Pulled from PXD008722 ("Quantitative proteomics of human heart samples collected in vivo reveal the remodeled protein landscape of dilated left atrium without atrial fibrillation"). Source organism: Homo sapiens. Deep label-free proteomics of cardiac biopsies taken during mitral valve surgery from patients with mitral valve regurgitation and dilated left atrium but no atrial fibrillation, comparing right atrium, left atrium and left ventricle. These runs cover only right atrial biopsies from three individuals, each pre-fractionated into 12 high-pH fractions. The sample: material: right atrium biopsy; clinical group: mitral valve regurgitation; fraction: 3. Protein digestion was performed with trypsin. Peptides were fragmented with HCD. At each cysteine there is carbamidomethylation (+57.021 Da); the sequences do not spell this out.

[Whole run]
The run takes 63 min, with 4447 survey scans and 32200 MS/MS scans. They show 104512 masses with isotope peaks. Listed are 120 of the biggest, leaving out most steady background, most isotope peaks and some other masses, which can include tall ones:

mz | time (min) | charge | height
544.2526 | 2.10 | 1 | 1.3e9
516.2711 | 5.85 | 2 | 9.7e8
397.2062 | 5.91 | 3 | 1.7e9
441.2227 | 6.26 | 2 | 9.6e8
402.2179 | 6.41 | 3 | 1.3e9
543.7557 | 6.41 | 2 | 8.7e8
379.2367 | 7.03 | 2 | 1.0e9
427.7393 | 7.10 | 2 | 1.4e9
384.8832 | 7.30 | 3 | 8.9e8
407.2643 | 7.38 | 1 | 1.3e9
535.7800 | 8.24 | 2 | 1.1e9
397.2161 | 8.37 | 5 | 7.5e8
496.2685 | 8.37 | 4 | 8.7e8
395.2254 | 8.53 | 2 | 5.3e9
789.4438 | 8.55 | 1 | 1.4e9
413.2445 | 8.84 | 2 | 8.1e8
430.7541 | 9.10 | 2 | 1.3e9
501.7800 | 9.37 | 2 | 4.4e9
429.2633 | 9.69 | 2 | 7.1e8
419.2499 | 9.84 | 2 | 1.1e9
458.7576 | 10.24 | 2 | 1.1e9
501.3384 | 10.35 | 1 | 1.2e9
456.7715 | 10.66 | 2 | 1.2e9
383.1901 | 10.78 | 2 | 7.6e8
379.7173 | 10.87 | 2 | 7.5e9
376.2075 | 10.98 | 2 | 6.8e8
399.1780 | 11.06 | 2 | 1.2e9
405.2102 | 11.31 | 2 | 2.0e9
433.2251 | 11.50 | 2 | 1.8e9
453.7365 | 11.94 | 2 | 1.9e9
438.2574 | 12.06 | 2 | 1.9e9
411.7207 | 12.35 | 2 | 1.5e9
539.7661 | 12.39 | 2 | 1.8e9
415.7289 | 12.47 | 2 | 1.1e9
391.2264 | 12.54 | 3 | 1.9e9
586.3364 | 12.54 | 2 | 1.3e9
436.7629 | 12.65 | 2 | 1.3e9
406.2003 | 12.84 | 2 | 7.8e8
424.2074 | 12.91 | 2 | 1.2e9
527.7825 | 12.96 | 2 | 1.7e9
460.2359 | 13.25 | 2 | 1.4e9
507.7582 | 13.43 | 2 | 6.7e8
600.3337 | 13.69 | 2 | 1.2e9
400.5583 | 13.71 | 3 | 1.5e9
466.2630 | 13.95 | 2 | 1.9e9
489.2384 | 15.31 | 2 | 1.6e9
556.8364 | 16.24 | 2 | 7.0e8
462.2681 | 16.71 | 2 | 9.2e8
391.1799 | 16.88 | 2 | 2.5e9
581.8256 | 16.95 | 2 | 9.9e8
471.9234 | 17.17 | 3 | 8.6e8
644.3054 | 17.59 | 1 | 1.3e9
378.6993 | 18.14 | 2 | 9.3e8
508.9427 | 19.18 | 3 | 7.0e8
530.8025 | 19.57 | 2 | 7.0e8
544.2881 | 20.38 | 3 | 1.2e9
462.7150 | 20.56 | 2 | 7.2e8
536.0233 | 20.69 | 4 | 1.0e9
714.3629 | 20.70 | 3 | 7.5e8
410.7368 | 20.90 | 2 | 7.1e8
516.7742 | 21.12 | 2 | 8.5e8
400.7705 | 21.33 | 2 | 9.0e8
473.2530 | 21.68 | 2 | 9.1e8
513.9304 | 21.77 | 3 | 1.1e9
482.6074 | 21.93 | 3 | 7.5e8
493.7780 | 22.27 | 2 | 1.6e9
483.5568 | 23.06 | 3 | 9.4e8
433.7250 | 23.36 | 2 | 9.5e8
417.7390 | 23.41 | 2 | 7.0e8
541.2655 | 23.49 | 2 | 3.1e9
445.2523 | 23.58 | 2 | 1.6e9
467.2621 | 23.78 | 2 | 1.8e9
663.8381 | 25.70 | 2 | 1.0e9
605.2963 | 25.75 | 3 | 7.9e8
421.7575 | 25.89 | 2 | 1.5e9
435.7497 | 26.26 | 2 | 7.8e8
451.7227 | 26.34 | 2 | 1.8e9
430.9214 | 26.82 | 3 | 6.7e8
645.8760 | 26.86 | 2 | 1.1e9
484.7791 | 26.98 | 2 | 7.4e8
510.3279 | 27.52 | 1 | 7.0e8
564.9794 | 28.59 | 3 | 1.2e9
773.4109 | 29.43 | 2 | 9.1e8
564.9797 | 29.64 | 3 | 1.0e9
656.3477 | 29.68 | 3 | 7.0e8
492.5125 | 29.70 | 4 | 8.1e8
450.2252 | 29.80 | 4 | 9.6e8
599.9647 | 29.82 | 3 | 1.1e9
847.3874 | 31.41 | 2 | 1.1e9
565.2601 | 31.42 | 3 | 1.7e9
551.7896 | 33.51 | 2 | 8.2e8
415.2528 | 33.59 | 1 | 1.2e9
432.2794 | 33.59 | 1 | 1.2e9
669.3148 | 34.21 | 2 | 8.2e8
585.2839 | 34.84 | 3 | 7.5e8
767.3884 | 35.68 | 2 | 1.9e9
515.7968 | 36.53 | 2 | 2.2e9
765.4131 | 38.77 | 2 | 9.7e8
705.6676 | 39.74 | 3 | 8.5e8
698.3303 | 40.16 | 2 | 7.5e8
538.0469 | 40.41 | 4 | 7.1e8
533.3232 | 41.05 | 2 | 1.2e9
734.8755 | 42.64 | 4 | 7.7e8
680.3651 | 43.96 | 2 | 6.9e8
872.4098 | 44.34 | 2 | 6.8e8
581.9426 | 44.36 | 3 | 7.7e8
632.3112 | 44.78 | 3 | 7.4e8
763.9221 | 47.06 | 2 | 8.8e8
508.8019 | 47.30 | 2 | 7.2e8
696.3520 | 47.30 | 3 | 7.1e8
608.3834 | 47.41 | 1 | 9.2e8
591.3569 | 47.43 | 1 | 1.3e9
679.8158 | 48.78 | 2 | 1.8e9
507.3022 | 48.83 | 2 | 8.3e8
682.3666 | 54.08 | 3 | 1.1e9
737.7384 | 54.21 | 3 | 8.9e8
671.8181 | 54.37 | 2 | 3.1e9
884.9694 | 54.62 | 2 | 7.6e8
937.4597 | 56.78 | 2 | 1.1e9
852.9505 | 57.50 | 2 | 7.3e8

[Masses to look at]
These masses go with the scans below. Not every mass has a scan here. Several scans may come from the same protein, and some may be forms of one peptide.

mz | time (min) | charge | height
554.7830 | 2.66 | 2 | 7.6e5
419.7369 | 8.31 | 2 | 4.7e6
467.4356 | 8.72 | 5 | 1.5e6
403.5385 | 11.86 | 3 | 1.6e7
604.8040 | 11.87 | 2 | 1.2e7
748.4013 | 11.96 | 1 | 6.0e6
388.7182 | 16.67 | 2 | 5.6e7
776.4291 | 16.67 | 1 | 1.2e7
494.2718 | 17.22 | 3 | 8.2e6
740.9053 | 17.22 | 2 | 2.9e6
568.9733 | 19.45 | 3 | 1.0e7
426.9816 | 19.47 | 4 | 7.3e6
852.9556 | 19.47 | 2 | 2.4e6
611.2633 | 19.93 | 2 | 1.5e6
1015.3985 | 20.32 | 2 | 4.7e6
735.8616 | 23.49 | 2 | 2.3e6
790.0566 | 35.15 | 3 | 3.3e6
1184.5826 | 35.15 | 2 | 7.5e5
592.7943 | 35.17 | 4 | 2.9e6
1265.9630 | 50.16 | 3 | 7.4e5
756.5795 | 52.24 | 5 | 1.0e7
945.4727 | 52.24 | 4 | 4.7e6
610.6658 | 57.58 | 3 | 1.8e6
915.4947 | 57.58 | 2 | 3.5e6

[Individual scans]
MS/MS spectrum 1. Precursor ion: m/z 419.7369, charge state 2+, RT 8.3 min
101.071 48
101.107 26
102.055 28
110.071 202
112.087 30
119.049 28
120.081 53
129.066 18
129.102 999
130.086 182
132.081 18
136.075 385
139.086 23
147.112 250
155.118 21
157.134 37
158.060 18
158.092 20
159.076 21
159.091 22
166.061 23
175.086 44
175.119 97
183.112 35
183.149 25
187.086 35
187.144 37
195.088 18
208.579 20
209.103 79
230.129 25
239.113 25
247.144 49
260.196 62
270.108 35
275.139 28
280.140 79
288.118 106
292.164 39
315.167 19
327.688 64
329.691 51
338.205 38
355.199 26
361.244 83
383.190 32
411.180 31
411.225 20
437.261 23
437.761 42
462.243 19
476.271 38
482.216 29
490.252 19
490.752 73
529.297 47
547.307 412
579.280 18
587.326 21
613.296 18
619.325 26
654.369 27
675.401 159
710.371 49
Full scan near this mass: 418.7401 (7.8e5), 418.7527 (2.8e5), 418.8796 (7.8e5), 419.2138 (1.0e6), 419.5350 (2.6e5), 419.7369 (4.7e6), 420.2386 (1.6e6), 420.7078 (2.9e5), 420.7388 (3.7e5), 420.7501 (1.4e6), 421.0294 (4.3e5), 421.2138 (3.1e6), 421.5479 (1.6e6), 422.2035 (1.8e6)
Proposed peptide: YKADTLK - 99%
Fragment annotation: 129.102 y(1)-H2O, 547.307 y(5), 136.075 immonium Y, 147.112 y(1), 130.086 y(1)-NH3, 675.401 y(6), 288.118 int(ADT), 361.244 y(3), 260.196 y(2), 329.691 y(6)-NH3^2+, 529.297 y(5)-H2O, 292.164 b(2), 476.271 y(4), 338.205 y(6)^2+, 270.108 int(ADT-H2O), 275.139 b(2)-NH3, 101.107 immonium K, 230.129 y(4)-NH3^2+, 411.225 parent-NH3^2+, 315.167 int(KAD), 579.280 b(5)

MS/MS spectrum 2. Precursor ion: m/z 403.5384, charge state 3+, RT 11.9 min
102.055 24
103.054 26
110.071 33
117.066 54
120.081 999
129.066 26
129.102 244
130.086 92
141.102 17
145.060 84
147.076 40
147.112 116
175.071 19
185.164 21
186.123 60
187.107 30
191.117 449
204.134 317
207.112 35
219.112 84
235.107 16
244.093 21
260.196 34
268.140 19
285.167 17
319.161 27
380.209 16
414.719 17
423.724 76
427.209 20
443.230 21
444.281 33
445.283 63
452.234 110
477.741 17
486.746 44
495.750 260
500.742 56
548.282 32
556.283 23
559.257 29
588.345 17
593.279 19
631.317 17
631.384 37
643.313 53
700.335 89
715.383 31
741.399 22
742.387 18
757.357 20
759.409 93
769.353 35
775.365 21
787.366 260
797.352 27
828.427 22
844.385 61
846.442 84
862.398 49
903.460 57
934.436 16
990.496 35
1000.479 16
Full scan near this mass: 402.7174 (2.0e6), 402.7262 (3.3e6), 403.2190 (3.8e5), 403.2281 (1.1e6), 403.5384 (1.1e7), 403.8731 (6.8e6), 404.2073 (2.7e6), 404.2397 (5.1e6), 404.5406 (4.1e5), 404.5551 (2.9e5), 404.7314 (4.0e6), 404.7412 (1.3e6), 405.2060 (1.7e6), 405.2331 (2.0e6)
Proposed peptide: AFSGSGNRLDGK - 99%
Fragment annotation: 120.081 immonium F, 191.117 a(2), 204.134 y(2), 495.750 y(10)^2+, 129.102 y(1)-H2O, 147.112 y(1), 452.234 y(9)^2+, 759.409 y(7), 130.086 y(1)-NH3, 145.060 int(SG), 846.442 y(8), 219.112 b(2), 423.724 y(8)^2+, 186.123 y(2)-H2O, 903.460 y(9), 117.066 int(SG-CO), 486.746 y(10)-H2O^2+, 990.496 y(10), 207.112 int(FS-CO), 187.107 y(2)-NH3, 319.161 y(3), 741.399 y(7)-H2O, 828.427 y(8)-H2O, 443.230 y(9)-H2O^2+, 742.387 y(7)-NH3, 588.345 y(5), 414.719 y(8)-H2O^2+, 380.209 y(7)^2+, 235.107 int(FS)

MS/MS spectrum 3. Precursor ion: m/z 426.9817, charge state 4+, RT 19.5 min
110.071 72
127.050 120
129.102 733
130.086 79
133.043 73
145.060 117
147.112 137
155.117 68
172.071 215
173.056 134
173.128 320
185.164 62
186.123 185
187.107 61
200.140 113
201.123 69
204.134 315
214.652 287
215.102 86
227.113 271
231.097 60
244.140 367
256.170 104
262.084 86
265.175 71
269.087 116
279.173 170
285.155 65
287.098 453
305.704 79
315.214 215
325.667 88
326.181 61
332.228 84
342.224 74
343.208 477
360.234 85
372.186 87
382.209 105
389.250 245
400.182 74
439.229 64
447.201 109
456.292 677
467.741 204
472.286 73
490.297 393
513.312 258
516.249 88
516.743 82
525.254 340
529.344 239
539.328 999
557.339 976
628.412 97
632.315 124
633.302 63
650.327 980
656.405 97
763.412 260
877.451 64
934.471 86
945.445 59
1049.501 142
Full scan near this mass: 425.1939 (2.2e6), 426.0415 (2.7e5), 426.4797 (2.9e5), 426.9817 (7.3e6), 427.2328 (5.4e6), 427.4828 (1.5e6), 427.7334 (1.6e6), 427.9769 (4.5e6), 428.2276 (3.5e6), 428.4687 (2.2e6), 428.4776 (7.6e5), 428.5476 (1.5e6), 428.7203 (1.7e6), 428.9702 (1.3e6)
Proposed peptide: SRVITVDGNICTGKGK - 99%
Fragment annotation: 539.328 b(5)-H2O, 650.327 y(6), 557.339 b(5), 129.102 y(1)-H2O, 456.292 b(4), 343.208 b(3), 287.098 int(DGN), 490.297 y(5), 244.140 b(2), 525.254 y(10)^2+, 173.128 int(TV-CO), 204.134 y(2), 227.113 b(2)-NH3, 763.412 y(7), 389.250 y(4), 529.344 a(5), 315.214 a(3), 172.071 int(GN), 467.741 y(9)^2+, 186.123 y(2)-H2O, 279.173 b(5)^2+, 1049.501 y(10), 147.112 y(1), 173.056 int(DG), 632.315 y(6)-H2O, 145.060 int(DG-CO), 447.201 int(CTGK), 382.209 y(7)^2+, 656.405 b(6), 628.412 a(6), 516.249 y(10)-H2O^2+, 325.667 y(6)^2+, 934.471 y(9), 262.084 int(CT), 215.102 int(VD), 332.228 y(3), 516.743 y(10)-NH3^2+, 130.086 y(1)-NH3, 400.182 int(DGNI), 472.286 y(5)-H2O, 133.043 immonium C(cam), 201.123 int(TV), 285.155 int(GNI), 877.451 y(8), 439.229 y(8)^2+, 633.302 y(6)-NH3, 326.181 b(3)-NH3, 187.107 y(2)-NH3

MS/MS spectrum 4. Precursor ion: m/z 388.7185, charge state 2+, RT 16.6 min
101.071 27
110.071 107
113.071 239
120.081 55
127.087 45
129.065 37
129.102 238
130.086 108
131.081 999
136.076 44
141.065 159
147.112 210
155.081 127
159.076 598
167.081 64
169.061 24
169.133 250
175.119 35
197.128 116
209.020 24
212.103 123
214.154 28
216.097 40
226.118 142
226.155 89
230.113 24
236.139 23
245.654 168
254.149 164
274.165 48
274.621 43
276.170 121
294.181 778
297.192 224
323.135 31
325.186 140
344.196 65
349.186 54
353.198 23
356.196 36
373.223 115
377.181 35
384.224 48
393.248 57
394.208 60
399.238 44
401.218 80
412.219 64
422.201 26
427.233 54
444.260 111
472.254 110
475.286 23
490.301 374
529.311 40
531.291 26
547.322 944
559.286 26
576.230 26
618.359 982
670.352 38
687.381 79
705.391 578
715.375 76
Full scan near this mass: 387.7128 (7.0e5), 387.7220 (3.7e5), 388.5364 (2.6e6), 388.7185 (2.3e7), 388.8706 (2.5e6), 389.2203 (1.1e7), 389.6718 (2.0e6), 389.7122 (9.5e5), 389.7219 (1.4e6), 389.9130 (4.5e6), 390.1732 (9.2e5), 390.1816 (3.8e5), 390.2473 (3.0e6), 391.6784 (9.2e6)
Proposed peptide: ASAGPVFK - 99%
Fragment annotation: 131.081 a(2), 618.359 y(6), 547.322 y(5), 294.181 y(2), 159.076 b(2), 705.391 y(7), 490.301 y(4), 169.133 int(PV-CO), 129.102 y(1)-H2O, 147.112 y(1), 245.654 y(4)^2+, 254.149 int(GPV), 141.065 b(2)-H2O, 226.118 int(AGP), 325.186 int(AGPV), 155.081 int(GP), 212.103 b(3)-H2O, 276.170 y(2)-H2O, 197.128 int(PV), 130.086 y(1)-NH3, 401.218 int(GPVF), 687.381 y(7)-H2O, 344.196 y(7)-H2O^2+, 393.248 y(3), 120.081 immonium F, 274.165 y(5)^2+, 127.087 int(GP-CO), 216.097 int(SAG), 129.065 int(AG), 101.071 int(AG-CO), 230.113 b(3), 353.198 y(7)^2+

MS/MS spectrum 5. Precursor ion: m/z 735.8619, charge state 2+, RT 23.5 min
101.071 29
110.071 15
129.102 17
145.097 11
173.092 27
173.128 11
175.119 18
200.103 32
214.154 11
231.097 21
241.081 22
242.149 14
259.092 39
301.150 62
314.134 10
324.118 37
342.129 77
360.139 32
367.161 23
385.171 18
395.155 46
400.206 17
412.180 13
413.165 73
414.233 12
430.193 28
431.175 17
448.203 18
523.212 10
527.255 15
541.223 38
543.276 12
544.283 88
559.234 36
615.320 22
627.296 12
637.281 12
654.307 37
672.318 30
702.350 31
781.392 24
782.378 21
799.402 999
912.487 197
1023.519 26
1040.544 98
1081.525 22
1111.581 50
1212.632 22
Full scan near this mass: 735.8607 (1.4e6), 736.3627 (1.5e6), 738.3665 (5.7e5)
Proposed peptide: EETAQLPSAPQGSR - 99%
Fragment annotation: 799.402 y(8), 912.487 y(9), 1040.544 y(10), 544.283 y(5), 342.129 b(3)-H2O, 413.165 b(4)-H2O, 301.150 int(TAQ), 1111.581 y(11), 259.092 b(2), 541.223 b(5)-H2O, 654.307 b(6)-H2O, 559.234 b(5), 200.103 int(AQ), 360.139 b(3), 702.350 y(7), 672.318 b(6), 101.071 immonium Q, 430.193 int(ETAQ), 173.092 int(TA), 1023.519 y(10)-NH3, 781.392 y(8)-H2O, 615.320 y(6), 1212.632 y(12), 241.081 b(2)-H2O, 782.378 y(8)-NH3, 231.097 a(2), 175.119 y(1), 400.206 y(8)^2+, 431.175 b(4), 527.255 y(5)-NH3, 242.149 int(QL), 414.233 int(TAQL), 214.154 int(QL-CO), 145.097 int(TA-CO)

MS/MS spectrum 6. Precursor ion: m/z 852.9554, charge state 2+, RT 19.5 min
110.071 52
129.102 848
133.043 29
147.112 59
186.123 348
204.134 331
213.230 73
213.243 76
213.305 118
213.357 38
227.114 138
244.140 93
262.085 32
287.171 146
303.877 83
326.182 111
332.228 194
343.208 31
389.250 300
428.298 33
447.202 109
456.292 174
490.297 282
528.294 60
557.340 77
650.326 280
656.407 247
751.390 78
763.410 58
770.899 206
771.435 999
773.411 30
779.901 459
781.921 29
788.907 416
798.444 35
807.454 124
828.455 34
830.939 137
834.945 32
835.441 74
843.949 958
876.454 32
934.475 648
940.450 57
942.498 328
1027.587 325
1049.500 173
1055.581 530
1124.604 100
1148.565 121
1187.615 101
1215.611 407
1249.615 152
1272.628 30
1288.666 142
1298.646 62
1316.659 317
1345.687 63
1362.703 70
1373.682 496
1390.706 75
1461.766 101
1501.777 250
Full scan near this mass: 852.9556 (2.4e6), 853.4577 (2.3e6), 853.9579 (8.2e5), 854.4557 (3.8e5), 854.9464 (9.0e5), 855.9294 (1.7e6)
Same neutral mass as scan 3, in a different charge state and at about the same time. Recurring here: scan 3's y(2), y(3), y(4), y(5), y(6), y(7), y(9) and y(10).
Proposed peptide: SRVITVDGNICTGKGK - 99%
Fragment annotation: 771.435 b(7), 843.949 parent-H2O^2+, 129.102 y(1)-H2O, 934.475 y(9), 1055.581 b(10), 1373.682 b(13), 779.901 b(15)^2+, 1215.611 b(11), 186.123 y(2)-H2O, 204.134 y(2), 942.498 b(9), 1027.587 a(10), 1316.659 b(12), 389.250 y(4), 490.297 y(5), 650.326 y(6), 1501.777 b(14), 656.407 b(6), 770.899 b(15)-H2O^2+, 332.228 y(3), 456.292 b(4), 1049.500 y(10), 1249.615 y(12), 287.171 int(TGK), 1288.666 a(12), 227.114 b(2)-NH3, 1148.565 y(11), 326.182 b(3)-NH3, 447.202 int(CTGK), 1461.766 y(14), 1187.615 a(11), 244.140 b(2), 751.390 b(14)^2+, 557.340 b(5), 1362.703 y(13), 1345.687 a(13), 1298.646 b(12)-H2O, 528.294 b(10)^2+, 147.112 y(1), 763.410 y(7), 828.455 b(8), 428.298 a(4), 262.085 int(CT), 343.208 b(3), 133.043 immonium C(cam)

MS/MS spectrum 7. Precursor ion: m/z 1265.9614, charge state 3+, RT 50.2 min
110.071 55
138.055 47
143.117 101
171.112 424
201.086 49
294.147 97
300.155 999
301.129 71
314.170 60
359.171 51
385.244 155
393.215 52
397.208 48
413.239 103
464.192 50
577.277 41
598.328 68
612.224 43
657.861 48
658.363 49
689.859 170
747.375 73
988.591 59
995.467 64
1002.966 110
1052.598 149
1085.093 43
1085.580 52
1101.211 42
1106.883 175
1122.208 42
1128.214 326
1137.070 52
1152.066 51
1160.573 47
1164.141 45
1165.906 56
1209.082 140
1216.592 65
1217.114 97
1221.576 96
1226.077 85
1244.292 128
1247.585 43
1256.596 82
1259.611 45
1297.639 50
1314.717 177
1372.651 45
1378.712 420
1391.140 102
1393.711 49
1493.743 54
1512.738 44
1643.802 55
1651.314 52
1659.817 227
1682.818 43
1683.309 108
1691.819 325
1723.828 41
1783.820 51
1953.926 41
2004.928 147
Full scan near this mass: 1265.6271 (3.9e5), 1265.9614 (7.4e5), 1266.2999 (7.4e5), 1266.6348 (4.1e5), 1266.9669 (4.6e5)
Proposed peptide: VAEIPFNSTNKYQLSIHETEDPNDNRYLLVM[Oxidation]K picked at isotope +1 - 90%
Fragment annotation: 300.155 b(3), 171.112 b(2), 1378.712 y(11), 1691.819 y(28)^2+, 1659.817 y(28)-CH4SO^2+, 1314.717 y(11)-CH4SO, 689.859 y(11)^2+, 385.244 a(4), 1052.598 y(8), 1209.082 b(21)^2+, 1244.292 parent-CH4SO^3+, 1683.309 y(28)-NH3^2+, 413.239 b(4), 143.117 a(2), 294.147 y(2), 747.375 y(12)^2+, 995.467 y(16)^2+, 314.170 int(AEI), 988.591 y(8)-CH4SO, 1165.906 y(29)^3+, 110.071 immonium H, 1493.743 y(12), 393.215 y(3), 1152.066 y(19)^2+, 359.171 int(PFN), 1297.639 y(21)^2+, 201.086 int(AE), 658.363 y(11)-CH4SO^2+ M+1, 657.861 y(11)-CH4SO^2+, 1259.611 parent-H2O^3+, 1512.738 y(25)^2+, 1682.818 y(28)-H2O^2+, 1723.828 y(14)

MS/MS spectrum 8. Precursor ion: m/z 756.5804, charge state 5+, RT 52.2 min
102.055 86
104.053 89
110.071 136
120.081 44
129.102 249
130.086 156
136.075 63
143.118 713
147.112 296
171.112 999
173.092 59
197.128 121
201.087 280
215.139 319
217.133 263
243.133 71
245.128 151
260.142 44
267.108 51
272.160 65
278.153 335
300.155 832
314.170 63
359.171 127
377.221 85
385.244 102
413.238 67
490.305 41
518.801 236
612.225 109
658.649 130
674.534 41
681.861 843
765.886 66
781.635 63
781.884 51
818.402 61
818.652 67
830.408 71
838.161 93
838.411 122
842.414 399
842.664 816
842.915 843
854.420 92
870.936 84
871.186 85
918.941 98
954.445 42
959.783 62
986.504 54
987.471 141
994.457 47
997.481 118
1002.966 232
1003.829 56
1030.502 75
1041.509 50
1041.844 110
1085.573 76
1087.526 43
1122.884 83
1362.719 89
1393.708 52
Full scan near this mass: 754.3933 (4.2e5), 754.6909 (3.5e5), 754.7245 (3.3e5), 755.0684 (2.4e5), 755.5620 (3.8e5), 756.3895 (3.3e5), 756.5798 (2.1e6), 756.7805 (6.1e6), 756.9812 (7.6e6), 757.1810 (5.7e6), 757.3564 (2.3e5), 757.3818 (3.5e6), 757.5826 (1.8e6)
Proposed peptide: VAEIPFNSTNKYQLSIHETEDPNDNRYLLVMK - 90%
Fragment annotation: 171.112 b(2), 681.861 y(11)^2+, 300.155 b(3), 143.118 a(2), 278.153 y(2), 215.139 int(EI-CO), 147.112 y(1), 201.087 int(AE), 217.133 int(PF-CO), 129.102 y(1)-H2O, 518.801 y(8)^2+, 130.086 y(1)-NH3, 245.128 int(PF), 987.471 y(16)^2+, 110.071 immonium H, 658.649 y(16)^3+, 359.171 int(PFN), 838.411 b(15)-NH3^2+, 1041.844 y(26)^3+ M+1, 385.244 a(4), 918.941 y(15)^2+, 854.420 y(14)^2+, 104.053 immonium M, 1362.719 y(11), 102.055 immonium E, 377.221 y(3), 1122.884 y(28)^3+, 243.133 int(EI), 413.238 b(4), 272.160 a(3), 136.075 immonium Y, 314.170 int(AEI), 173.092 int(AE-CO), 267.108 int(HE), 1041.509 y(26)^3+, 120.081 immonium F, 260.142 y(2)-H2O, 1087.526 y(18)^2+, 490.305 y(4)

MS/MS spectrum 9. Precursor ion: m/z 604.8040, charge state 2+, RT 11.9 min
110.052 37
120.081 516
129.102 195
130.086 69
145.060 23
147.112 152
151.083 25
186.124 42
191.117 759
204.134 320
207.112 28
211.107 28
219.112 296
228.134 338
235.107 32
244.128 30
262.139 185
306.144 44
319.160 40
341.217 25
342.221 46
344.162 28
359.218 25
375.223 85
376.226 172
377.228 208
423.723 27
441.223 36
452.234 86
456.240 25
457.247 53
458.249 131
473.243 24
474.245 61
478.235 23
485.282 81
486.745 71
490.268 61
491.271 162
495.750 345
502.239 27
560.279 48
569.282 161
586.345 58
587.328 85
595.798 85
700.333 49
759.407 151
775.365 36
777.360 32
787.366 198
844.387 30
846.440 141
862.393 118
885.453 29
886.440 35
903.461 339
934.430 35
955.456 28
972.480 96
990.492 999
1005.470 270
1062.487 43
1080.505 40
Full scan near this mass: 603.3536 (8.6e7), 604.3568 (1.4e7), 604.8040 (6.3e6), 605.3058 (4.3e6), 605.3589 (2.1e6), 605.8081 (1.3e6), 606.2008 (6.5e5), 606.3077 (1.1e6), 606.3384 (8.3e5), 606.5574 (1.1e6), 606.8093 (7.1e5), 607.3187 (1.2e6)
Same neutral mass as scan 2, in a different charge state and at about the same time. The peaks in common include scan 2's y(3), y(7), y(8), y(8)^2+, y(9), y(9)^2+, y(10) and y(10)^2+.
Proposed peptide: AFSGSGNRLDGK - 99%
Fragment annotation: 990.492 y(10), 191.117 a(2), 120.081 immonium F, 495.750 y(10)^2+, 903.461 y(9), 204.134 y(2), 219.112 b(2), 1005.470 b(10), 129.102 y(1)-H2O, 569.282 y(11)^2+, 147.112 y(1), 759.407 y(7), 846.440 y(8), 972.480 y(10)-H2O, 452.234 y(9)^2+, 595.798 parent-H2O^2+, 486.745 y(10)-H2O^2+, 130.086 y(1)-NH3, 560.279 y(11)-H2O^2+, 306.144 b(3), 1062.487 b(11), 186.124 y(2)-H2O, 319.160 y(3), 886.440 y(9)-NH3, 235.107 int(FS), 777.360 b(8), 885.453 y(9)-H2O, 207.112 int(FS-CO), 423.723 y(8)^2+, 145.060 int(SG)

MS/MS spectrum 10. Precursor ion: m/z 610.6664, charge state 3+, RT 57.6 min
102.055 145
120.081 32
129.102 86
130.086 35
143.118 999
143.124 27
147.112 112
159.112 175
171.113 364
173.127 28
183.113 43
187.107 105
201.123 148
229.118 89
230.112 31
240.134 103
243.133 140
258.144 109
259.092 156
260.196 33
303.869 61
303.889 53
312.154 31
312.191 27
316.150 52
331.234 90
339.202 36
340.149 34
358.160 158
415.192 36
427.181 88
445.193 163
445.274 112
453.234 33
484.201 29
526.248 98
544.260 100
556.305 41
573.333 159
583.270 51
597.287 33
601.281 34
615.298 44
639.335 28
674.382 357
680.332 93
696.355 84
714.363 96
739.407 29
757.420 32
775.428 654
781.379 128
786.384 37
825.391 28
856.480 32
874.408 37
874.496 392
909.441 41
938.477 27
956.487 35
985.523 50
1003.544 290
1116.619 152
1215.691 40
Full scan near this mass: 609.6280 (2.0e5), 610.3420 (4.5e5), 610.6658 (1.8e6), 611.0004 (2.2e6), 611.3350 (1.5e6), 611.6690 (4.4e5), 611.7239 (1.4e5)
Proposed peptide: GISVEEVIEVTTQNALK - 99%
Fragment annotation: 143.118 a(2), 775.428 y(7), 874.496 y(8), 171.113 b(2), 674.382 y(6), 1003.544 y(9), 159.112 int(SV-CO), 445.193 int(SVEE), 573.333 y(5), 358.160 int(VEE), 259.092 int(EE), 1116.619 y(10), 201.123 int(IS), 102.055 immonium E, 243.133 int(IE), 147.112 y(1), 445.274 y(4), 258.144 b(3), 187.107 int(SV), 240.134 b(3)-H2O, 714.363 b(7), 331.234 y(3), 229.118 int(VE), 129.102 y(1)-H2O, 696.355 b(7)-H2O, 316.150 int(SVE), 985.523 y(9)-H2O, 615.298 b(6), 183.113 int(IS-H2O), 556.305 y(5)-NH3, 1215.691 y(11), 415.192 int(TQNA), 339.202 b(4)-H2O, 956.487 b(9), 130.086 y(1)-NH3, 340.149 int(VEE-H2O), 597.287 b(6)-H2O, 260.196 y(2), 856.480 y(8)-H2O, 757.420 y(7)-H2O, 230.112 int(TQ), 173.127 int(IS-CO), 938.477 b(9)-H2O

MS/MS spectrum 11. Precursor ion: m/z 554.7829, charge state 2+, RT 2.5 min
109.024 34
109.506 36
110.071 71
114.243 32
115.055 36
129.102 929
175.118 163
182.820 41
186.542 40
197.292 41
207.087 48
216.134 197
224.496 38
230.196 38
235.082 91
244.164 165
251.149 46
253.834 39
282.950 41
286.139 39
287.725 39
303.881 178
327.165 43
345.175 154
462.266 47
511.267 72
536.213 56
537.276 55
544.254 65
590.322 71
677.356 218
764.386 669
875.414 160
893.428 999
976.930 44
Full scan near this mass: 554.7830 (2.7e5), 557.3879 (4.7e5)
Proposed peptide: SKESSQVTSR - 99%
Fragment annotation: 893.428 y(8), 764.386 y(7), 677.356 y(6), 216.134 b(2), 175.118 y(1), 875.414 y(8)-H2O, 345.175 b(3), 511.267 y(9)^2+, 590.322 y(5), 462.266 y(4), 327.165 b(3)-H2O

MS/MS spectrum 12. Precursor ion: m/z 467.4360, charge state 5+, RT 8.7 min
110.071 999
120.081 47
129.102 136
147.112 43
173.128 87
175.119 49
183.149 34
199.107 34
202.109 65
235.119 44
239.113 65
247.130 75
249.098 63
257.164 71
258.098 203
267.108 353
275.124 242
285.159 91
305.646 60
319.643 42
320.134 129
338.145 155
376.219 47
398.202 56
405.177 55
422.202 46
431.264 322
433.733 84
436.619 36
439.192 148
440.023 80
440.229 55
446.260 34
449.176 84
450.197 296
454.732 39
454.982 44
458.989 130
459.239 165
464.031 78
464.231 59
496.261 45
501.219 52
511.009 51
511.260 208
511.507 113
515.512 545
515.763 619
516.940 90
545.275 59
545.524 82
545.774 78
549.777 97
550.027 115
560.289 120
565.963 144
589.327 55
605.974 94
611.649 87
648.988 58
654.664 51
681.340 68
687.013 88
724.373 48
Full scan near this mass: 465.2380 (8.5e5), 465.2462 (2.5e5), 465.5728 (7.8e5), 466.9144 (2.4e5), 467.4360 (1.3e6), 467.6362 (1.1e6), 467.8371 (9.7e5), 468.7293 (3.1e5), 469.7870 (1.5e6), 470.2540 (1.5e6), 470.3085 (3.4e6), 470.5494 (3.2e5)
Proposed peptide: HHPEHFSGRPREDRVPHSR - 99%
Fragment annotation: 110.071 immonium H, 275.124 b(2), 565.963 y(14)^3+, 516.940 y(13)^3+, 687.013 y(17)^3+, 611.649 y(15)^3+, 433.733 y(7)^2+, 440.023 y(18)^5+, 464.031 parent-NH3^5+, 247.130 a(2), 464.231 parent-NH3^5+ M+1, 501.219 b(4), 654.664 y(16)^3+, 175.119 y(1), 376.219 y(6)^2+, 120.081 immonium F, 496.261 y(4), 319.643 b(5)^2+

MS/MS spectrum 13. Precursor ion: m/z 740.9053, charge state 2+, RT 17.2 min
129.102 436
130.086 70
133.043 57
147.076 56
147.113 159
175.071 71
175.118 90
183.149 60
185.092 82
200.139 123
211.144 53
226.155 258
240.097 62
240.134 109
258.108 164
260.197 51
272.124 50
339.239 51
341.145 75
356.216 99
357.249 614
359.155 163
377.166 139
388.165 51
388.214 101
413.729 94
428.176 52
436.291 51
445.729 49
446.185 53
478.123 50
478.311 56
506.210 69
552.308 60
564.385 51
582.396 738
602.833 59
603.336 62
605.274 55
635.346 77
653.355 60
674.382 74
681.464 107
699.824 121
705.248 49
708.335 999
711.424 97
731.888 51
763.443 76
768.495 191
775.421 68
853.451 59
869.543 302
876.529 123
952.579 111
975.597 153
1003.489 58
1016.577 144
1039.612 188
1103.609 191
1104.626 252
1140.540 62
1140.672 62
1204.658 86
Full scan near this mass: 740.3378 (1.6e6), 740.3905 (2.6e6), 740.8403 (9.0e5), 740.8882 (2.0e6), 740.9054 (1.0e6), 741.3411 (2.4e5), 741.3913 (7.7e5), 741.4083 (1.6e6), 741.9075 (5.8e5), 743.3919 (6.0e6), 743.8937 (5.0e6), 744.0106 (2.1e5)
Proposed peptide: KVLHGEVIVEKDD - 99%
Fragment annotation: 1104.626 b(10), 359.155 y(3)-H2O, 975.597 b(9), 377.166 y(3), 876.529 b(8), 763.443 b(7), 674.382 b(12)^2+, 506.210 y(4), 1140.540 y(10), 1003.489 y(9), 478.311 b(4), 605.274 y(5), 211.144 b(2)-NH3, 731.888 parent-H2O^2+
Probably mixed in: SSTTSM[Oxidation]TSVPKPLK [z=2] - 147.113 y(1), 175.071 b(2), 260.197 y(2), 357.249 y(3), 582.396 y(5), 681.464 y(6), 768.495 y(7), 869.543 y(8), 1016.577 y(9), 1103.609 y(10), 1204.658 y(11)

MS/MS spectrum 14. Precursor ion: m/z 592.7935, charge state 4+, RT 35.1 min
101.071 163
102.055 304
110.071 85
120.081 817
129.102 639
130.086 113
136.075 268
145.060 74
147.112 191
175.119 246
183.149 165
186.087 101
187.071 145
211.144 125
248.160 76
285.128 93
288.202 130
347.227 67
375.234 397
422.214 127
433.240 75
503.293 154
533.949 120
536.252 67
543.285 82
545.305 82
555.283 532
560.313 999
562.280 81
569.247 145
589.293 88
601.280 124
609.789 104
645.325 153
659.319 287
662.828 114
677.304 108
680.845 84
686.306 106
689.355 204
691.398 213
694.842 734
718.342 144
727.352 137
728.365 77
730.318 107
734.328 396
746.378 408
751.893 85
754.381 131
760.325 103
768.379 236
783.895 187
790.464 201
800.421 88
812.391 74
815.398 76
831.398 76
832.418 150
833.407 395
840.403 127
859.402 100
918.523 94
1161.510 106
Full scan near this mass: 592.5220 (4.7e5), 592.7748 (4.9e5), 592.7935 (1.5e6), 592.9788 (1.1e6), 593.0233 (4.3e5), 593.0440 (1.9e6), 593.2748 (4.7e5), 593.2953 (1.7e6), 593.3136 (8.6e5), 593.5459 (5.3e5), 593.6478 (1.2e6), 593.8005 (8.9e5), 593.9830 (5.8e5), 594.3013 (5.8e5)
Proposed peptide: KVEEDEAGGRFVAFSGEGQSLR - 99%
Fragment annotation: 560.313 y(5), 120.081 immonium F, 694.842 b(13)^2+, 746.378 y(7), 375.234 y(3), 833.407 y(8), 102.055 immonium E, 659.319 b(12)^2+, 175.119 y(1), 768.379 b(14)^2+, 689.355 y(6), 101.071 immonium Q, 503.293 y(4), 187.071 int(GE), 288.202 y(2), 840.403 b(16)^2+, 211.144 b(2)-NH3, 601.280 b(5), 730.318 b(6), 609.789 b(11)^2+, 186.087 int(GQ), 543.285 y(5)-NH3, 728.365 y(7)-H2O, 815.398 y(8)-H2O, 831.398 b(16)-H2O^2+, 145.060 int(SG), 536.252 b(10)^2+
Probably mixed in: LPLM[Oxidation]ECVQVTKDVTK [z=3] - 147.112 y(1), 248.160 y(2), 347.227 y(3), 691.398 y(6), 790.464 y(7), 859.402 b(7), 918.523 y(8)

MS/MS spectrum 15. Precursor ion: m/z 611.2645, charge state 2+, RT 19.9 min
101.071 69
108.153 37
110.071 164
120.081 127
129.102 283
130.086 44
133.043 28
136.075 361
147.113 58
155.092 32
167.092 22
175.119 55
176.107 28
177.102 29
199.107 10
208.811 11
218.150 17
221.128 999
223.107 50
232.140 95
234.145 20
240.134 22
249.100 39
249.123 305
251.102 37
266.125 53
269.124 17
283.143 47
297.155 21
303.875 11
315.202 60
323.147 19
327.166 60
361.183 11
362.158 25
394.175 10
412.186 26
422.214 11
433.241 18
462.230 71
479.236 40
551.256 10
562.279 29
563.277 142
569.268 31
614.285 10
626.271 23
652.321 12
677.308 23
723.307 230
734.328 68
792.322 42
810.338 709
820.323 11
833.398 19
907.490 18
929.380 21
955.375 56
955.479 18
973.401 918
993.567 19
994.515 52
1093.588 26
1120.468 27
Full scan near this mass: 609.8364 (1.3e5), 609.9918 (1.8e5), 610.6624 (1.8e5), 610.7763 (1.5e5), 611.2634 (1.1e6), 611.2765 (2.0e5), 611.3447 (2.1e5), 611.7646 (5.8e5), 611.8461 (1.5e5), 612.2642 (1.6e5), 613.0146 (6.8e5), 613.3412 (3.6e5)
Proposed peptide: TFYSCTTEGR - 99%
Fragment annotation: 221.128 a(2), 973.401 y(8), 810.338 y(7), 136.075 immonium Y, 249.123 b(2), 723.307 y(6), 563.277 y(5), 120.081 immonium F, 232.140 y(2), 462.230 y(4), 175.119 y(1), 223.107 int(YS-CO), 792.322 y(7)-H2O, 251.102 int(YS), 133.043 immonium C(cam), 1120.468 y(9), 412.186 b(3), 362.158 y(6)^2+, 361.183 y(3), 394.175 b(3)-H2O

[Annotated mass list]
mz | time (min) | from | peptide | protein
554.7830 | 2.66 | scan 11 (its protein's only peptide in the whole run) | SKESSQVTSR | VPS45 (rests on one peptide)
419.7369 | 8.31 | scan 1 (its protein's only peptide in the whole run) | YKADTLK | EIF2B1 (rests on one peptide)
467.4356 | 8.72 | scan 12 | HHPEHFSGRPREDRVPHSR | FN1
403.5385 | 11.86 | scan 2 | AFSGSGNRLDGK | UFD1
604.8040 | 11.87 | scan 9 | AFSGSGNRLDGK | UFD1
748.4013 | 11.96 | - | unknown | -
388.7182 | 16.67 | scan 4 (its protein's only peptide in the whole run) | ASAGPVFK | CSDC2 (rests on one peptide)
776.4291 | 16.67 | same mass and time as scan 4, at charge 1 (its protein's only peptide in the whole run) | ASAGPVFK | CSDC2 (rests on one peptide)
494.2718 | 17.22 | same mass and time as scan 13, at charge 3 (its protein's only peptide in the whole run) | KVLHGEVIVEKDD | HACD1 (rests on one peptide)
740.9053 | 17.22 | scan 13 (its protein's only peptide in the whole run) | KVLHGEVIVEKDD | HACD1 (rests on one peptide)
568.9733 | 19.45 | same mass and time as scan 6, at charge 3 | SRVITVDGNICTGKGK | NDUFA10
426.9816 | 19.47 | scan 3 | SRVITVDGNICTGKGK | NDUFA10
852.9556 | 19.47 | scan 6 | SRVITVDGNICTGKGK | NDUFA10
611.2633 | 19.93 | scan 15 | TFYSCTTEGR | FN1
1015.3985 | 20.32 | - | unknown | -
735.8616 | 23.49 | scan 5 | EETAQLPSAPQGSR | PYM1
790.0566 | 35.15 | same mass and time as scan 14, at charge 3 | KVEEDEAGGRFVAFSGEGQSLR | UFD1
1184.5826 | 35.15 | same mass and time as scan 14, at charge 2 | KVEEDEAGGRFVAFSGEGQSLR | UFD1
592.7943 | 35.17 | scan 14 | KVEEDEAGGRFVAFSGEGQSLR | UFD1
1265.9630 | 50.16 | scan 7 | VAEIPFNSTNKYQLSIHETEDPNDNRYLLVM[Oxidation]K picked at isotope +1 | ATP1A3
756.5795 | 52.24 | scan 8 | VAEIPFNSTNKYQLSIHETEDPNDNRYLLVMK | ATP1A3
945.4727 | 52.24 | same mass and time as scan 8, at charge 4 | VAEIPFNSTNKYQLSIHETEDPNDNRYLLVMK | ATP1A3
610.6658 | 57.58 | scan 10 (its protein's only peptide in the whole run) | GISVEEVIEVTTQNALK | TATDN3 (rests on one peptide)
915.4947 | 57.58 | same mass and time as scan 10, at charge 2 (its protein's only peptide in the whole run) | GISVEEVIEVTTQNALK | TATDN3 (rests on one peptide)

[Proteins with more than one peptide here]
- Scans 2, 9 and 14: 2 peptides of Ubiquitin recognition factor in ER-associated degradation protein 1 (UFD1, Q92890). These scans cover residues 227-238 and 280-301 of its 307 residues.
- Scans 12 and 15: 2 peptides of Fibronectin (FN1, P02751). These scans cover residues 370-379 and 1483-1501 of its 2477 residues.